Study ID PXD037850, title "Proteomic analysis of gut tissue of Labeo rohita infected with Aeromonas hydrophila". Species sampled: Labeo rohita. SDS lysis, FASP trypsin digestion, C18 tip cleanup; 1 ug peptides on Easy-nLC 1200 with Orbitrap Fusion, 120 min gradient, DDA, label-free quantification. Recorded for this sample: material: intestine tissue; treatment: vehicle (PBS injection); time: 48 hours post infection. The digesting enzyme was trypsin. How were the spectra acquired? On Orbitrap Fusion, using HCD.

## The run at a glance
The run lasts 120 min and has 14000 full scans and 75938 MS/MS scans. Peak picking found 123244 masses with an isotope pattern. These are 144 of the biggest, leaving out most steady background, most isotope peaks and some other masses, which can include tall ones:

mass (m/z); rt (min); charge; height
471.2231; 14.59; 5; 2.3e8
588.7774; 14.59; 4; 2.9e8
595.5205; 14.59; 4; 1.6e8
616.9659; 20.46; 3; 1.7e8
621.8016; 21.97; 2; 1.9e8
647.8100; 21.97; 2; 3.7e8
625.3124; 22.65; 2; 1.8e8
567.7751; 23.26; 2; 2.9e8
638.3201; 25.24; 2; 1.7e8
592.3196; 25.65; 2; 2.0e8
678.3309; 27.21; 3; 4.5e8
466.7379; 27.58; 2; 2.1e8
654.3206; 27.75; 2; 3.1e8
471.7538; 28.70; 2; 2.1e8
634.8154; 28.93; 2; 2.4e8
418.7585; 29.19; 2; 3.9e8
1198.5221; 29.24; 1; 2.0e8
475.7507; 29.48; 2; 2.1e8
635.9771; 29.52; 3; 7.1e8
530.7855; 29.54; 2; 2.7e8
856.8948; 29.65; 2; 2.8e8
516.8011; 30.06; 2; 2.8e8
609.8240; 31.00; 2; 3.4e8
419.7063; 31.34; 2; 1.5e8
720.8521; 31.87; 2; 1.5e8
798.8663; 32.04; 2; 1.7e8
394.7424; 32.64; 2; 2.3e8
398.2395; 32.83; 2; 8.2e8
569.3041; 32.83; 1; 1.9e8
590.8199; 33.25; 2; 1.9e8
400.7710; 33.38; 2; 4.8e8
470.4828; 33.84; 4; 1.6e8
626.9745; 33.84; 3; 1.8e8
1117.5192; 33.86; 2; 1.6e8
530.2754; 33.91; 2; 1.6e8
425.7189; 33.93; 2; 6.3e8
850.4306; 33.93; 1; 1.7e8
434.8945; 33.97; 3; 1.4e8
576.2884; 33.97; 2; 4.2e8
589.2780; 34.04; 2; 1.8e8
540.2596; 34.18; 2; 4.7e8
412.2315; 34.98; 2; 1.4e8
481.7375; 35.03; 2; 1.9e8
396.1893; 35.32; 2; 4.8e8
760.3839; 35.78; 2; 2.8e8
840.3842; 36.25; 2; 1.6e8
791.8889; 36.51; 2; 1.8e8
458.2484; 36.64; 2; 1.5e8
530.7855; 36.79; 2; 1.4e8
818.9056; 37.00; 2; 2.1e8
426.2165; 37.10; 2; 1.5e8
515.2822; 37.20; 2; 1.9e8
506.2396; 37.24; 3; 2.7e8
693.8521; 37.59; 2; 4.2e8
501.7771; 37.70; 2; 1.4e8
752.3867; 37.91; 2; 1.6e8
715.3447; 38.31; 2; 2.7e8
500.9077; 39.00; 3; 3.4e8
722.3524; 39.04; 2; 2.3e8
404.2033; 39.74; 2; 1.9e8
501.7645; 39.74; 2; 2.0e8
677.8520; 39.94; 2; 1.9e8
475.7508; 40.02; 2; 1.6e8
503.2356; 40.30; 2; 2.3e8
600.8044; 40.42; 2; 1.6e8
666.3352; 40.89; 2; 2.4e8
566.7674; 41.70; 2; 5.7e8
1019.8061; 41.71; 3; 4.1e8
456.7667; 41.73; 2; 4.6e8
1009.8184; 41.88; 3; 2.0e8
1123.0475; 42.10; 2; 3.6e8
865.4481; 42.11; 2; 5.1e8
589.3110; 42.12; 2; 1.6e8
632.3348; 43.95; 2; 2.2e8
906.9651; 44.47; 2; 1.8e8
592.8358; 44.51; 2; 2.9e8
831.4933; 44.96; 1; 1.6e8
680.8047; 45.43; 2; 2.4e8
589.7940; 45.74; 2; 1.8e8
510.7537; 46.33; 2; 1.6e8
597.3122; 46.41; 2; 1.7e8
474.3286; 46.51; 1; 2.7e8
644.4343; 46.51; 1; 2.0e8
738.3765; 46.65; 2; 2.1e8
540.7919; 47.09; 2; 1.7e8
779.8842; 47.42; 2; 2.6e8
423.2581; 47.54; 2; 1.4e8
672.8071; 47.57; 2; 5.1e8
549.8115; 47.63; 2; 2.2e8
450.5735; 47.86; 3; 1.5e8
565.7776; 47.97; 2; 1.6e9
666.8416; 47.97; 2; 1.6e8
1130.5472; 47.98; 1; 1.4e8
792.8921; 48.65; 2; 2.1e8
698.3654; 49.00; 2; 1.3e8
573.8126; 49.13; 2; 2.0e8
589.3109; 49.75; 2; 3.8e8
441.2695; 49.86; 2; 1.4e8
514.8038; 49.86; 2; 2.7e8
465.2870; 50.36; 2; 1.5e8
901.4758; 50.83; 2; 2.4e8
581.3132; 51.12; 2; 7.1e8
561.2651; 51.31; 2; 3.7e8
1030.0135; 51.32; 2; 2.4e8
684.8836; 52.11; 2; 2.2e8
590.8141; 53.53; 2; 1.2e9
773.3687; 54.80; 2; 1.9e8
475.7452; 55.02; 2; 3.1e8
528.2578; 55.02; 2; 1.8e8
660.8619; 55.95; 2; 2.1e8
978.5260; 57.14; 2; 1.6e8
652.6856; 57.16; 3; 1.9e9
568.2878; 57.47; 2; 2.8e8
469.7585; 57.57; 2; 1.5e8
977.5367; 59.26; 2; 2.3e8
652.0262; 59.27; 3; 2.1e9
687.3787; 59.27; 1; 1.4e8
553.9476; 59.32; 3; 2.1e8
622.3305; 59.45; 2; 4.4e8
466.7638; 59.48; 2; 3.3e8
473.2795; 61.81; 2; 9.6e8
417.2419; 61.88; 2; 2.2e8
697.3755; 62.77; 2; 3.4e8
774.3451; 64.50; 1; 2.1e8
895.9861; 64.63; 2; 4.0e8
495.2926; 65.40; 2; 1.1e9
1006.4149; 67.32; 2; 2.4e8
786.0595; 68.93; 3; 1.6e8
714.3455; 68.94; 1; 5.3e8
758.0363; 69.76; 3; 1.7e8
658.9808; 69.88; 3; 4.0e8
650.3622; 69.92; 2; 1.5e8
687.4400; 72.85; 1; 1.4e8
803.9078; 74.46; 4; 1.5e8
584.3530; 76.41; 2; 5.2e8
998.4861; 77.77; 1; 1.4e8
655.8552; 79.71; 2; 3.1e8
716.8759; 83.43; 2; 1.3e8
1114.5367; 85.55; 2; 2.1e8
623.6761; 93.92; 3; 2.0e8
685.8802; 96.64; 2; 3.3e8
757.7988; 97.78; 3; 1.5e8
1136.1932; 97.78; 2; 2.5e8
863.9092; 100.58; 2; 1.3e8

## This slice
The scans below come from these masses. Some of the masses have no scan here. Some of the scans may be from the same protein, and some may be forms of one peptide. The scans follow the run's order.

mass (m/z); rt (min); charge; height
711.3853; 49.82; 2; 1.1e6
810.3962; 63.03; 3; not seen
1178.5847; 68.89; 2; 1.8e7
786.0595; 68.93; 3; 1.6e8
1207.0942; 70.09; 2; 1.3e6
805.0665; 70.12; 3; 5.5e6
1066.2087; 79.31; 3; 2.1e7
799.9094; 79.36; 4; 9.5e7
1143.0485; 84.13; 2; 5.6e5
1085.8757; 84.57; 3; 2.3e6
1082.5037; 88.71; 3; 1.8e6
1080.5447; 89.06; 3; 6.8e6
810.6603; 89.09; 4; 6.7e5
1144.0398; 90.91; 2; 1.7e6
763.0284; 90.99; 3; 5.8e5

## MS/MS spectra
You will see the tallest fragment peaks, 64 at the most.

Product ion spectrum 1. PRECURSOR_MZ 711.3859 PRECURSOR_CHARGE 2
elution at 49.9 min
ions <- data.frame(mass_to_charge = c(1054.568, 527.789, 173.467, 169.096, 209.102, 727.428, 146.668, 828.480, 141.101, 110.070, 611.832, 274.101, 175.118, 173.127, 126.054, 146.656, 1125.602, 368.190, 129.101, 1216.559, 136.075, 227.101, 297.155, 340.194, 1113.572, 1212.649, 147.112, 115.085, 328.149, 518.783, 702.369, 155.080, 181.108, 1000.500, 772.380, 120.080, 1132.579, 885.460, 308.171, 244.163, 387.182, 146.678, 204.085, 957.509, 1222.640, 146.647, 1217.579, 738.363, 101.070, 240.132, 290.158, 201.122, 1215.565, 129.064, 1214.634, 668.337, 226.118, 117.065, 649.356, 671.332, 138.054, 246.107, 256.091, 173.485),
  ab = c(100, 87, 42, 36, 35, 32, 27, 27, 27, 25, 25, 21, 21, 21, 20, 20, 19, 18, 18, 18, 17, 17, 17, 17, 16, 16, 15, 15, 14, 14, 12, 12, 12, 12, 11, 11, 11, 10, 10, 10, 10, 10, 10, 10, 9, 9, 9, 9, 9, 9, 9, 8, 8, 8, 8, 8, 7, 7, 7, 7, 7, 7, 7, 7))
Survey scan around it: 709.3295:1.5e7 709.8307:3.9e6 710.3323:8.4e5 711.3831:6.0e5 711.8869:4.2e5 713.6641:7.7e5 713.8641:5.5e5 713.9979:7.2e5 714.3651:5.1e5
Annotation: y1+ +K at 147.112; y7+ at 727.428; y8+ +T at 828.480; y9+ +E at 957.509; y10+ +P at 1054.568; y10++ at 527.789; y11+ +A at 1125.602; y12+ +P at 1222.640; y12++ at 611.832; b2+ +AG at 129.064; b4+ +AP at 297.155; b5+ +A at 368.190; y1-H2O+ at 129.101; y10-H2O++ at 518.783; a2+ at 101.070; a5+ at 340.194; precursor-H2O++ at 702.369; internal GAP at 226.118; internal APA at 240.132; internal PET at 328.149
Putative peptide: AGAPAPETPAIEAVK, almost certain
Source protein: Protein phosphatase 1B (ROHU_019382, A0A498N651)

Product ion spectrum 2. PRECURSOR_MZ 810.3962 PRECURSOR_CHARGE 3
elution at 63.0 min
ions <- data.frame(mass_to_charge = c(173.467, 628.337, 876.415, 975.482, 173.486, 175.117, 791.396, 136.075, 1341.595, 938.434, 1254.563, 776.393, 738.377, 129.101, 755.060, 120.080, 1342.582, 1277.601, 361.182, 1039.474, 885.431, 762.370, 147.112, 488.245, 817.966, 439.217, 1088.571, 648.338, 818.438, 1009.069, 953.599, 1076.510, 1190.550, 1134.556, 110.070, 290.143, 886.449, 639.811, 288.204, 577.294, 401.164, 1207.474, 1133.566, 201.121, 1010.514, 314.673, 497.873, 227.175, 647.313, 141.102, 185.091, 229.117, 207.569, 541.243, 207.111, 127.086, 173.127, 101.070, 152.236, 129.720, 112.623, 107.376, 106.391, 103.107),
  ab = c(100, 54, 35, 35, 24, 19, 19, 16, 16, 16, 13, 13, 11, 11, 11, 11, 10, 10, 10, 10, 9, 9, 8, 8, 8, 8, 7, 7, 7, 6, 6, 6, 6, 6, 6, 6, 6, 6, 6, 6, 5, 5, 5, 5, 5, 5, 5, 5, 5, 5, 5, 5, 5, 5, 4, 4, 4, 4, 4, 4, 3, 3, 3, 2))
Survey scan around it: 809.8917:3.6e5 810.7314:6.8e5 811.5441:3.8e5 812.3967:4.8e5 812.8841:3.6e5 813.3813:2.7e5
Annotation: y1+ +R at 175.117; y2+ +D at 290.143; y3+ +A at 361.182; y6+ +PGI at 628.337; y6++ at 314.673; y7+ +Y at 791.396; y8+ +M[Oxidation] at 938.434; y9+ +T at 1039.474; y12+ +GGT at 1254.563; y13+ +S at 1341.595; b4+ at 577.294; b5+ +A at 648.338; b6+ +N at 762.370; b7+ +N at 876.415; b8+ +V at 975.482; b8++ at 488.245; b9+ +L at 1088.571; y13-CH4SO+ at 1277.601; internal LS-CO at 173.127; internal LS at 201.121; imm Y at 136.075
Putative peptide: KD[Carbamidomethyl]LYANNVLSGGTTM[Oxidation]YPGIADR, about even; alternatively [Carbamidomethyl]-KDLYANNVLSGGTTM[Oxidation]YPGIADR, less likely; alternatively K[Carbamidomethyl]DLYANNVLSGGTTM[Oxidation]YPGIADR, less likely
Source protein: Alpha cardiac muscle 1 (ROHU_005639, A0A498N1X7), if the peptide is right

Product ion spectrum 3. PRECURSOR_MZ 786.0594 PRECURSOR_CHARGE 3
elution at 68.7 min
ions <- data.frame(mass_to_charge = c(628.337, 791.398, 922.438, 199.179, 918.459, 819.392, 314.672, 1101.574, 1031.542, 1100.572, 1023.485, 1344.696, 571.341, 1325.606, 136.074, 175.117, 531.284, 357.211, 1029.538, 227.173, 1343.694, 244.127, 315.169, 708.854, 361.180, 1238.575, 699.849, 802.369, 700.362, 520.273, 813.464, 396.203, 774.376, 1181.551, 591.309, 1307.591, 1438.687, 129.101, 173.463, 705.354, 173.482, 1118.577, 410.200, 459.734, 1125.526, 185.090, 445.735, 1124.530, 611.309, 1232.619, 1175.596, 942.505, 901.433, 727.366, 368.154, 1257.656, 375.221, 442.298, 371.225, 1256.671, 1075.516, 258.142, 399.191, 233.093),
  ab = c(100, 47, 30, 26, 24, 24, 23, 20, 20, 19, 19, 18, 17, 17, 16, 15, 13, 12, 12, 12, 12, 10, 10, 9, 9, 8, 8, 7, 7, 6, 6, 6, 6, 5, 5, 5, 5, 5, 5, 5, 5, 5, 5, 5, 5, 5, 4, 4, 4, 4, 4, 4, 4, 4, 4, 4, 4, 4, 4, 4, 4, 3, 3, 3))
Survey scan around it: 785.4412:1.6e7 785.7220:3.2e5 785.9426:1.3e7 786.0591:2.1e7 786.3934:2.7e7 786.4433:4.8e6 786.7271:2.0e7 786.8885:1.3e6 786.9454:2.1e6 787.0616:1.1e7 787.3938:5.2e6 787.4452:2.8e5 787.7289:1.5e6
Annotation: y1+ +R at 175.117; y3+ +AD at 361.180; y5+ +GI at 531.284; y6+ +P at 628.337; y6++ at 314.672; y7+ +Y at 791.398; y7++ at 396.203; y8+ +M at 922.438; y9+ +T at 1023.485; y10+ +T at 1124.530; y11+ +G at 1181.551; y12+ +G at 1238.575; y13+ +S at 1325.606; y14+ +L at 1438.687; b2+ +KD at 244.127; b3+ +L at 357.211; b4+ +Y at 520.273; b5+ +A at 591.309; b6+ +N at 705.354; b7+ +N at 819.392; b7++ at 410.200; b8+ +V at 918.459; b8++ at 459.734; b9+ +L at 1031.542; b10+ +S at 1118.577; b11+ +G at 1175.596; b12+ +G at 1232.619; y6-NH3+ at 611.309; y7-NH3+ at 774.376; y13-H2O+ at 1307.591; b7-NH3+ at 802.369; b8-NH3+ at 901.433; b10-H2O+ at 1100.572; b14-H2O++ at 708.854; internal TM at 233.093; internal LSG at 258.142; imm Y at 136.074; b10-H2O+ isotope at 1101.574; y10+ isotope at 1125.526
Putative peptide: KDLYANNVLSGGTTMYPGIADR, almost certain
Source protein: Alpha cardiac muscle 1 (ROHU_005639, A0A498N1X7)
Likely co-fragmented peptide: IISGVASELEPVVEK [z=2] - b2+ at 227.173; b4+ at 371.225; y3+ at 375.221; y5+ at 571.341; y7+ at 813.464; y8+ at 942.505; y9+ at 1029.538; y12+ at 1256.671; y13+ at 1343.694

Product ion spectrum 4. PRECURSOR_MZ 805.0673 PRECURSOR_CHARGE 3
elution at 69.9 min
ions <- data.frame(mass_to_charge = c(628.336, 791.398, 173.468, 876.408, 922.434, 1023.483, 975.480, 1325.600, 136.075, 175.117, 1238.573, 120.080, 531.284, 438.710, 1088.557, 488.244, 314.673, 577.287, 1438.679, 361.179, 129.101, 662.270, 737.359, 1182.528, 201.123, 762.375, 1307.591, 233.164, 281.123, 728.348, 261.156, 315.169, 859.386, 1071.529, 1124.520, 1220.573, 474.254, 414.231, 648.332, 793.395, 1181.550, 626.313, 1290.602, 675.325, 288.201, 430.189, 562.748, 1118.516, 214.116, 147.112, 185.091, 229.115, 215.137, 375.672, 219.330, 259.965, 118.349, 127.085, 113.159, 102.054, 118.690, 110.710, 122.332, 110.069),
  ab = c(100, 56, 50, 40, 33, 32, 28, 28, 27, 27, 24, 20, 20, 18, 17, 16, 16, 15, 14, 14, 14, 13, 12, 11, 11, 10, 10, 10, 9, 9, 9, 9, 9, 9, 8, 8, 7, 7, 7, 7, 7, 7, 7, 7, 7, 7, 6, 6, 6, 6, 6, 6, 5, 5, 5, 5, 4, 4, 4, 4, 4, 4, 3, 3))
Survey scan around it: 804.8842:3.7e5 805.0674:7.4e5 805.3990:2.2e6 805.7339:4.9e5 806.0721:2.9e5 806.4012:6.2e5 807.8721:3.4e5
Compared with scan 3, this peptide measures about 57.02 Da heavier. Recurring here: scan 3's y7+, y8+, y9+, y10+, y11+, y12+, y13+ and y14+. Shifted by that mass: that scan's b3+ to 414.231, b4+ to 577.287, b5+ to 648.332, b6+ to 762.375, b7+ to 876.408.
Annotation: y1+ +R at 175.117; y3+ +AD at 361.179; y5+ +GI at 531.284; y6+ +P at 628.336; y6++ at 314.673; y7+ +Y at 791.398; y8+ +M at 922.434; y9+ +T at 1023.483; y10+ +T at 1124.520; y11+ +G at 1181.550; y12+ +G at 1238.573; y13+ +S at 1325.600; y14+ +L at 1438.679; b3+ +[Carbamidomethyl]-KDL at 414.231; b4+ +Y at 577.287; b5+ +A at 648.332; b6+ +N at 762.375; b7+ +N at 876.408; b7++ at 438.710; b8+ +V at 975.480; b8++ at 488.244; b9+ +L at 1088.557; y12-H2O+ at 1220.573; y13-H2O+ at 1307.591; b7-NH3+ at 859.386; b9-NH3+ at 1071.529; b14-H2O++ at 737.359; internal LS at 201.123; internal NV at 214.116; internal DL at 229.115; imm Y at 136.075
Putative peptide: [Carbamidomethyl]-KDLYANNVLSGGTTMYPGIADR, about even; alternatively KD[Carbamidomethyl]LYANNVLSGGTTMYPGIADR, less likely
Source protein: Alpha cardiac muscle 1 (ROHU_005639, A0A498N1X7), if the peptide is right

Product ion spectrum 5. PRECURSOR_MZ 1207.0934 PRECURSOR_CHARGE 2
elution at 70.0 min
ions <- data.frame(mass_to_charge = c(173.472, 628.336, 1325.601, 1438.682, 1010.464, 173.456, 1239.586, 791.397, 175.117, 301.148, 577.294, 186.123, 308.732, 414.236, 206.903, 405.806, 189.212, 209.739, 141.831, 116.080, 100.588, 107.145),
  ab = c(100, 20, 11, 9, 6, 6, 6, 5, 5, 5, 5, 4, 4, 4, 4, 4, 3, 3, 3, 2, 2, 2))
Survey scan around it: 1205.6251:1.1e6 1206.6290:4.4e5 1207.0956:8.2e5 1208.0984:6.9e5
Annotation: y1+ +R at 175.117; y6+ at 628.336; y7+ +Y at 791.397; y13+ at 1325.601; y14+ +L at 1438.682; b1+ +[Carbamidomethyl]-K at 186.123; b2+ +D at 301.148; b3+ +L at 414.236; b4+ +Y at 577.294
Putative peptide: [Carbamidomethyl]-KDLYANNVLSGGTTMYPGIADR, less likely
Source protein: Alpha cardiac muscle 1 (ROHU_005639, A0A498N1X7), if the peptide is right

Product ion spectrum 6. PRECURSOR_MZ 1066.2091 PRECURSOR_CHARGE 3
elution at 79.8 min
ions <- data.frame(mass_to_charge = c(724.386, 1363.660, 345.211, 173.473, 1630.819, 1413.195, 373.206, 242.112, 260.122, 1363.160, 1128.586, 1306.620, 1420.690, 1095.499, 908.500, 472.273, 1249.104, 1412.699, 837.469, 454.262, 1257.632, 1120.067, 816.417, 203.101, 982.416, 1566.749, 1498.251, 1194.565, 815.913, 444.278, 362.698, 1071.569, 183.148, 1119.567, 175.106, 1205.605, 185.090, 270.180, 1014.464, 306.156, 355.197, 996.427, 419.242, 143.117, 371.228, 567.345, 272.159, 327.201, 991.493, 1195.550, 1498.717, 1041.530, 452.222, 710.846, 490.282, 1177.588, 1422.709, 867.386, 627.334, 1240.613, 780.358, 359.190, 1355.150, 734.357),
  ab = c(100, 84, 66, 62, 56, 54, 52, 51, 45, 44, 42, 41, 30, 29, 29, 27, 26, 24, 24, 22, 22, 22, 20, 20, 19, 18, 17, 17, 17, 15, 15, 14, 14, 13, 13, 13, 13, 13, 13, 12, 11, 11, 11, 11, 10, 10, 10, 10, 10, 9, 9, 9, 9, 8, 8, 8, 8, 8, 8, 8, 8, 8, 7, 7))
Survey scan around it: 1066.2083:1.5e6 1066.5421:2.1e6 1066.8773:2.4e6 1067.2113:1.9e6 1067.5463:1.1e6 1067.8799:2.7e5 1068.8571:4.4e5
Annotation: y2+ +MR at 306.156; y3+ +I at 419.242; y4+ +A at 490.282; y5+ +H at 627.334; y6+ +P at 724.386; y6++ at 362.698; y7+ +L at 837.469; y8+ +A at 908.500; y9+ +Y at 1071.569; y10+ +G at 1128.586; y11+ +E at 1257.632; y12+ +Y at 1420.690; y12++ at 710.846; y14+ +PI at 1630.819; y14++ at 815.913; y18++ at 1041.530; y20++ +GV at 1119.567; y22++ +GD at 1205.605; y23++ +S at 1249.104; y24++ +D at 1306.620; y25++ +L at 1363.160; y26++ +V at 1412.699; b2+ +TT at 203.101; b3+ +G at 260.122; b4+ +I at 373.206; b5+ +V at 472.273; b15++ at 734.357; b16+ +V at 1566.749; y11-NH3+ at 1240.613; b2-H2O+ at 185.090; b3-H2O+ at 242.112; b4-H2O+ at 355.197; b5-H2O+ at 454.262; b6-H2O+ at 567.345; a2+ at 175.106; a4+ at 345.211; a5+ at 444.278; internal GIV at 270.180; internal TGI at 272.159; internal TGIV at 371.228; internal VTHN at 452.222; y14++ isotope at 816.417; y20++ isotope at 1120.067; y25++ isotope at 1363.660; y26++ isotope at 1413.195
Putative peptide: TTGIVLDSGDGVTHNVPIYEGYALPHAIMR, almost certain
Source protein: Alpha cardiac muscle 1 (ROHU_005639, A0A498N1X7)

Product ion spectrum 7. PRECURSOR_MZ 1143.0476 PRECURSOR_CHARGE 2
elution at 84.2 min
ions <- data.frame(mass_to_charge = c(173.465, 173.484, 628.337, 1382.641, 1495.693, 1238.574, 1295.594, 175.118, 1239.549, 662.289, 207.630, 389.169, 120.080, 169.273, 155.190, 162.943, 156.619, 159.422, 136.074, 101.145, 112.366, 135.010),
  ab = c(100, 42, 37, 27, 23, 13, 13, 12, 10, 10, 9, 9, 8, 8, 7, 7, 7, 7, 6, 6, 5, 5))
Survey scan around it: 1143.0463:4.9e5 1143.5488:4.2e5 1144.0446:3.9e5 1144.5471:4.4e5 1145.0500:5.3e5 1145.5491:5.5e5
Annotation: y1+ +R at 175.118; y6+ at 628.337; y11+ at 1238.574; y12+ +G at 1295.594; imm Y at 136.074
Putative peptide: DLYANNVLSGGTTM[Carbamidomethyl]YPGIADR, less likely
Source protein: Alpha cardiac muscle 1 (ROHU_005639, A0A498N1X7), if the peptide is right

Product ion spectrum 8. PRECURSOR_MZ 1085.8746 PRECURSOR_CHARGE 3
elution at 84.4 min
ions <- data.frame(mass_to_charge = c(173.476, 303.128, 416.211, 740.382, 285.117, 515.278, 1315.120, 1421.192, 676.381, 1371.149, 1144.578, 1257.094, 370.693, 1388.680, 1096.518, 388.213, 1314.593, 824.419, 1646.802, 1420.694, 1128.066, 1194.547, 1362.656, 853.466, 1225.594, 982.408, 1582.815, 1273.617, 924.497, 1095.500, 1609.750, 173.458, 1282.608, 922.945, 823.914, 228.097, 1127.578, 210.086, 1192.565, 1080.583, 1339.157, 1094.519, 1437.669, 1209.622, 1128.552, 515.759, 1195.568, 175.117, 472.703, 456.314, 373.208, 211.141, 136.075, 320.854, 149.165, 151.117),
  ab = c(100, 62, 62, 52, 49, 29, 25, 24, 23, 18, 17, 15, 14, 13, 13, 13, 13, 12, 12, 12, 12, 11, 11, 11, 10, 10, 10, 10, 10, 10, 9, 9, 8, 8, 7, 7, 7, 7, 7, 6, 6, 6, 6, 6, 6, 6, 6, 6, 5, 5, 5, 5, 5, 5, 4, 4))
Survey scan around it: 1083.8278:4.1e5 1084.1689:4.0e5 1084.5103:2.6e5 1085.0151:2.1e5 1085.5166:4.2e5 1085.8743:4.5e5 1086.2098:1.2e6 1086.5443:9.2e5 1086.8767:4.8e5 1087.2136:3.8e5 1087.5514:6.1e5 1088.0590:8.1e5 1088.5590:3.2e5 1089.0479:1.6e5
Annotation: y1+ +R at 175.117; y6+ at 740.382; y6++ at 370.693; y7+ +L at 853.466; y8+ +A at 924.497; y10+ +GY at 1144.578; y11+ +E at 1273.617; y14+ +PIY at 1646.802; y14++ at 823.914; y20++ at 1127.578; y23++ +SGD at 1257.094; y24++ +D at 1314.593; y25++ +L at 1371.149; y26++ +V at 1420.694; b3+ +[Carbamyl]-TTG at 303.128; b4+ +I at 416.211; b5+ +V at 515.278; b16+ at 1609.750; y6-CH4SO+ at 676.381; y10-CH4SO+ at 1080.583; y11-CH4SO+ at 1209.622; y14-CH4SO+ at 1582.815; y25-CH4SO++ at 1339.157; y25-NH3++ at 1362.656; b2-H2O+ at 228.097; b3-H2O+ at 285.117; a4+ at 388.213; internal PI at 211.141; imm Y at 136.075; y14++ isotope at 824.419; y26++ isotope at 1421.192
Putative peptide: [Carbamyl]-TTGIVLDSGDGVTHNVPIYEGYALPHAIM[Oxidation]R, less likely; alternatively [Carbamyl]-TTGIVLDSGDGVTHNVPIYEGYALP[Oxidation]HAIMR, less likely
Source protein: Alpha cardiac muscle 1 (ROHU_005639, A0A498N1X7), if the peptide is right

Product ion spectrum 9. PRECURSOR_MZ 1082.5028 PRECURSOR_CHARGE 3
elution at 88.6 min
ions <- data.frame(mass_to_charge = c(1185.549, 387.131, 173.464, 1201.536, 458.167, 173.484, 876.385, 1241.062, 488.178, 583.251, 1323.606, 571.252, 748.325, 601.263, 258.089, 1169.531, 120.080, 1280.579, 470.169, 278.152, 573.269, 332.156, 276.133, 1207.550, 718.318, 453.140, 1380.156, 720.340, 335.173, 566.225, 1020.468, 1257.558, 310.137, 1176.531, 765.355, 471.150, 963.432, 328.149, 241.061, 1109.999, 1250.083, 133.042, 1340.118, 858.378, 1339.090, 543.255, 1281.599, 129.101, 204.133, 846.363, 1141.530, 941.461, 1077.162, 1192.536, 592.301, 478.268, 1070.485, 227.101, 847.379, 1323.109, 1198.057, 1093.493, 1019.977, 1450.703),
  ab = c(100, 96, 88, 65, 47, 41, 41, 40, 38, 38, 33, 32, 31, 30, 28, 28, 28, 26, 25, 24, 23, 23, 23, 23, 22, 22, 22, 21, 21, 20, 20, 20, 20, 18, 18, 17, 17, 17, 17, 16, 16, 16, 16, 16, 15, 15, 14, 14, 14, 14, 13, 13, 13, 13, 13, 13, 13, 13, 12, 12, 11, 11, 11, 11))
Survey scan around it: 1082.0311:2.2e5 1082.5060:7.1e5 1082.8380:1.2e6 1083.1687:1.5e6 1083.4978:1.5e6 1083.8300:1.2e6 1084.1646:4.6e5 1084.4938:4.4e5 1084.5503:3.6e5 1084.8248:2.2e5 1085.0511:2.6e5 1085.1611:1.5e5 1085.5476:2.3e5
Annotation: y2+ +MK at 278.152; y4+ +SI at 478.268; y5+ +N at 592.301; y10+ at 1280.579; y12+ +GI at 1450.703; y17++ at 963.432; y18++ +I at 1019.977; y19++ +F at 1093.493; y21++ +PS at 1185.549; y23++ +FQ at 1323.109; b2+ +C[Carbamidomethyl]P at 258.089; b3+ +E at 387.131; b4+ +T at 488.178; b5+ +L at 601.263; b6+ +F at 748.325; b7+ +Q at 876.385; b10+ +PSF at 1207.550; y1-H2O+ at 129.101; y21-H2O++ at 1176.531; y22-NH3++ at 1241.062; b4-H2O+ at 470.169; b5-H2O+ at 583.251; b7-H2O+ at 858.378; a1+ at 133.042; a5+ at 573.269; internal PE at 227.101; internal FQ at 276.133; internal PET-H2O at 310.137; internal PET at 328.149; internal PSF at 332.156; imm F at 120.080; y23++ isotope at 1323.606
Putative peptide: C[Carbamidomethyl]PETLFQPSFIGMESAGIH[Carbamidomethyl]ETTYNSIMK, less likely; alternatively C[Carbamidomethyl]PETLFQPSFIGMESAGIHE[Carbamidomethyl]TTYNSIMK, less likely
Source protein: Alpha cardiac muscle 1 (ROHU_005639, A0A498N1X7), if the peptide is right

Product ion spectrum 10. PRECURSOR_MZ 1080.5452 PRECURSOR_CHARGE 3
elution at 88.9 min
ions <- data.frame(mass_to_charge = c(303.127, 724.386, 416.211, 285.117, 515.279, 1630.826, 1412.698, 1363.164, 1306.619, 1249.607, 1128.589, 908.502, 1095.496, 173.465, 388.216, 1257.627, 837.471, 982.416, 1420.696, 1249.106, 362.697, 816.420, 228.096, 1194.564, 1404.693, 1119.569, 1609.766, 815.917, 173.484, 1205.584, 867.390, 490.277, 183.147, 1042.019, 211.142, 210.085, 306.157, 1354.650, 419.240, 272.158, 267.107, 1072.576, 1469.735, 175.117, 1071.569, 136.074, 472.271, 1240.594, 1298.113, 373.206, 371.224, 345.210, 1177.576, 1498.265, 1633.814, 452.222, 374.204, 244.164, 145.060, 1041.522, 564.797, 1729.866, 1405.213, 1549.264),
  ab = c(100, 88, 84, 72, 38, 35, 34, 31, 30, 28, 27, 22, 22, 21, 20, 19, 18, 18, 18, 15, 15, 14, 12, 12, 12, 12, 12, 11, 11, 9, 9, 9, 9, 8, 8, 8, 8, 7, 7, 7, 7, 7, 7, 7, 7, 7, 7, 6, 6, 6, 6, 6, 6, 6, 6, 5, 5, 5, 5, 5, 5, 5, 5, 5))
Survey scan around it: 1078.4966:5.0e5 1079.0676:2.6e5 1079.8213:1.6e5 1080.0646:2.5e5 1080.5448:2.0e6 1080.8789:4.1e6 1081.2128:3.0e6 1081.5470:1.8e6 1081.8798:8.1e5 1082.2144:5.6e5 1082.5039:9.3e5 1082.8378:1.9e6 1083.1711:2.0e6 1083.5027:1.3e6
Relative to scan 6, the neutral mass is about 43.01 Da heavier. The peaks in common include that scan's y14++, y18++, y20++, y22++, y23++, y24++, y25++ and y26++. Shifted by that mass: that scan's b3+ to 303.127, b4+ to 416.211, b5+ to 515.279, b16+ to 1609.766.
Annotation: y1+ +R at 175.117; y2+ +M at 306.157; y3+ +I at 419.240; y4+ +A at 490.277; y6+ +PH at 724.386; y6++ at 362.697; y7+ +L at 837.471; y8+ +A at 908.502; y9+ +Y at 1071.569; y10+ +G at 1128.589; y10++ at 564.797; y11+ +E at 1257.627; y12+ +Y at 1420.696; y14+ +PI at 1630.826; y14++ at 815.917; y18++ at 1041.522; y20++ +GV at 1119.569; y22++ +GD at 1205.584; y23++ +S at 1249.106; y24++ +D at 1306.619; y25++ +L at 1363.164; y26++ +V at 1412.698; b1+ +[Carbamyl]-T at 145.060; b3+ +TG at 303.127; b4+ +I at 416.211; b5+ +V at 515.279; b16+ at 1609.766; y11-NH3+ at 1240.594; y24-NH3++ at 1298.113; y25-NH3++ at 1354.650; b2-H2O+ at 228.096; b3-H2O+ at 285.117; b24-H2O++ at 1249.607; a4+ at 388.216; internal PI-CO at 183.147; internal PI at 211.142; internal TGI at 272.158; internal TGIV at 371.224; internal PIY at 374.204; internal VTHN at 452.222; imm Y at 136.074; y14++ isotope at 816.420; y18++ isotope at 1042.019; y9+ isotope at 1072.576
Putative peptide: [Carbamyl]-TTGIVLDSGDGVTHNVPIYEGYALPHAIMR, highly likely
Source protein: Alpha cardiac muscle 1 (ROHU_005639, A0A498N1X7)

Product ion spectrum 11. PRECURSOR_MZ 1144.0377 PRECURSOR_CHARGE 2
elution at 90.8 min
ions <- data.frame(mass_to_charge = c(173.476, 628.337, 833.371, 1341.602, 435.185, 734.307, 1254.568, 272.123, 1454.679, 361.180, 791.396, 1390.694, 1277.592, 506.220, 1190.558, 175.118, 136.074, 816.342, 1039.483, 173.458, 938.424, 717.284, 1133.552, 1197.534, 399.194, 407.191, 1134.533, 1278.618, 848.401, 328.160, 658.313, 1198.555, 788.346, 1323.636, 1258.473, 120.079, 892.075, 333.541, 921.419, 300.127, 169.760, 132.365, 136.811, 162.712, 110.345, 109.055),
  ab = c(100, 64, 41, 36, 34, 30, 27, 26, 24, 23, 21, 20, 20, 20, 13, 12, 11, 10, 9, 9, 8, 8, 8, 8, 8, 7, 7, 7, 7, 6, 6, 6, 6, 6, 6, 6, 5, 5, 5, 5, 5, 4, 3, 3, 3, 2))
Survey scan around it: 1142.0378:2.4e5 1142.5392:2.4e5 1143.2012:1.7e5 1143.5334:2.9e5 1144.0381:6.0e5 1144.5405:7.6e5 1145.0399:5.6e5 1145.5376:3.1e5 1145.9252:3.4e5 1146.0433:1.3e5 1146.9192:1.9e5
Against scan 3, the neutral mass is about 69.10 Da lighter. Shared peaks include scan 3's y1+, y3+, y6+ and y7+.
Annotation: y1+ +R at 175.118; y3+ +AD at 361.180; y6+ +PGI at 628.337; y7+ +Y at 791.396; y8+ +M[Oxidation] at 938.424; y9+ +T at 1039.483; y11+ +GT at 1197.534; y12+ +G at 1254.568; y13+ +S at 1341.602; y14+ +L at 1454.679; b2+ +[Carbamyl]-DL at 272.123; b3+ +Y at 435.185; b4+ +A at 506.220; b6+ +NN at 734.307; b7+ +V at 833.371; y8-NH3+ at 921.419; y11-CH4SO+ at 1133.552; y14-CH4SO+ at 1390.694; b6-NH3+ at 717.284; b7-NH3+ at 816.342; a3+ at 407.191; internal ANN at 300.127; internal NNV at 328.160; internal ANNV at 399.194; imm Y at 136.074
Putative peptide: [Carbamyl]-DLYANNVLSGGTTM[Oxidation]YPGIADR, highly likely
Source protein: Alpha cardiac muscle 1 (ROHU_005639, A0A498N1X7)

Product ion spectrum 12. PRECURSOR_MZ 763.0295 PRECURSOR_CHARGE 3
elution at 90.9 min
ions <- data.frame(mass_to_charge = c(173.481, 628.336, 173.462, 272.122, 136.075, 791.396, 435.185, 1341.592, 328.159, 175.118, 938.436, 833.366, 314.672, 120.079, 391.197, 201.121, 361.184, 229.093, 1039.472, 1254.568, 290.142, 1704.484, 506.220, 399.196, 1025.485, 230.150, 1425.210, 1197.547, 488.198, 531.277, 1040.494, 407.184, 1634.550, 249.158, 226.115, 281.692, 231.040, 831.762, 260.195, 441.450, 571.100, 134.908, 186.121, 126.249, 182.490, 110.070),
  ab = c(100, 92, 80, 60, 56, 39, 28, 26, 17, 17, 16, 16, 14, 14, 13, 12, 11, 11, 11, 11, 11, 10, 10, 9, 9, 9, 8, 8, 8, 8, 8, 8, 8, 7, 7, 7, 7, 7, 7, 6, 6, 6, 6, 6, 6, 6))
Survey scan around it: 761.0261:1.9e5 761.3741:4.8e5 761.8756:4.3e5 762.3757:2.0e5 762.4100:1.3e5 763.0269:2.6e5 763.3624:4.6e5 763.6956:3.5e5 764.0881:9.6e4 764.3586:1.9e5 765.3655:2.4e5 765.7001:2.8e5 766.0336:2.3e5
The same neutral mass as scan 11, in a different charge state and at about the same time. The peaks in common include scan 11's y3+, y6+, y7+, y8+, y9+, y11+, y12+ and y13+.
Annotation: y1+ +R at 175.118; y2+ +D at 290.142; y3+ +A at 361.184; y5+ +GI at 531.277; y6+ +P at 628.336; y6++ at 314.672; y7+ +Y at 791.396; y8+ +M[Oxidation] at 938.436; y9+ +T at 1039.472; y11+ +GT at 1197.547; y12+ +G at 1254.568; y13+ +S at 1341.592; b2+ +[Carbamyl]-DL at 272.122; b3+ +Y at 435.185; b4+ +A at 506.220; b7+ +NNV at 833.366; a3+ at 407.184; internal LS at 201.121; internal NN at 229.093; internal NNV at 328.159; internal ANNV at 399.196; imm Y at 136.075
Putative peptide: [Carbamyl]-DLYANNVLSGGTTM[Oxidation]YPGIADR, highly likely
Source protein: Alpha cardiac muscle 1 (ROHU_005639, A0A498N1X7)

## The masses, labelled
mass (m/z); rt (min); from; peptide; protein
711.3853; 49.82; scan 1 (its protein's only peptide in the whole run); AGAPAPETPAIEAVK; Protein phosphatase 1B (A0A498N651) (rests on one peptide)
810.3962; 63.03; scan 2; KD[Carbamidomethyl]LYANNVLSGGTTM[Oxidation]YPGIADR (only a guess); Alpha cardiac muscle 1 (A0A498N1X7), if the peptide is right
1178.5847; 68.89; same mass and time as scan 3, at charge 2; KDLYANNVLSGGTTMYPGIADR; Alpha cardiac muscle 1 (A0A498N1X7)
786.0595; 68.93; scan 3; KDLYANNVLSGGTTMYPGIADR; Alpha cardiac muscle 1 (A0A498N1X7)
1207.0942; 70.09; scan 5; [Carbamidomethyl]-KDLYANNVLSGGTTMYPGIADR (only a guess); Alpha cardiac muscle 1 (A0A498N1X7), if the peptide is right
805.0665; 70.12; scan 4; [Carbamidomethyl]-KDLYANNVLSGGTTMYPGIADR (uncertain); Alpha cardiac muscle 1 (A0A498N1X7), if the peptide is right
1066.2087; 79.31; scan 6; TTGIVLDSGDGVTHNVPIYEGYALPHAIMR; Alpha cardiac muscle 1 (A0A498N1X7)
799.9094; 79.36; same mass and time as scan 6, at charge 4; TTGIVLDSGDGVTHNVPIYEGYALPHAIMR; Alpha cardiac muscle 1 (A0A498N1X7)
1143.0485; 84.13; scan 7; DLYANNVLSGGTTM[Carbamidomethyl]YPGIADR (only a guess); Alpha cardiac muscle 1 (A0A498N1X7), if the peptide is right
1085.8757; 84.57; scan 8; [Carbamyl]-TTGIVLDSGDGVTHNVPIYEGYALPHAIM[Oxidation]R (only a guess); Alpha cardiac muscle 1 (A0A498N1X7), if the peptide is right
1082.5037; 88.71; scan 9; C[Carbamidomethyl]PETLFQPSFIGMESAGIH[Carbamidomethyl]ETTYNSIMK (only a guess); Alpha cardiac muscle 1 (A0A498N1X7), if the peptide is right
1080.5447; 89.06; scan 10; [Carbamyl]-TTGIVLDSGDGVTHNVPIYEGYALPHAIMR; Alpha cardiac muscle 1 (A0A498N1X7)
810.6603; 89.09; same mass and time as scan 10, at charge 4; [Carbamyl]-TTGIVLDSGDGVTHNVPIYEGYALPHAIMR; Alpha cardiac muscle 1 (A0A498N1X7)
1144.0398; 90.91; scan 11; [Carbamyl]-DLYANNVLSGGTTM[Oxidation]YPGIADR; Alpha cardiac muscle 1 (A0A498N1X7)
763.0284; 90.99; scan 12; [Carbamyl]-DLYANNVLSGGTTM[Oxidation]YPGIADR; Alpha cardiac muscle 1 (A0A498N1X7)

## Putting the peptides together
- Scans 3, 6, 10, 11 and 12: 3 peptides of Alpha cardiac muscle 1 (ROHU_005639, A0A498N1X7). These scans cover residues 150-179 and 293-314 of its 377 residues. Scans 2, 4, 5, 7, 8 and 9 may belong here too.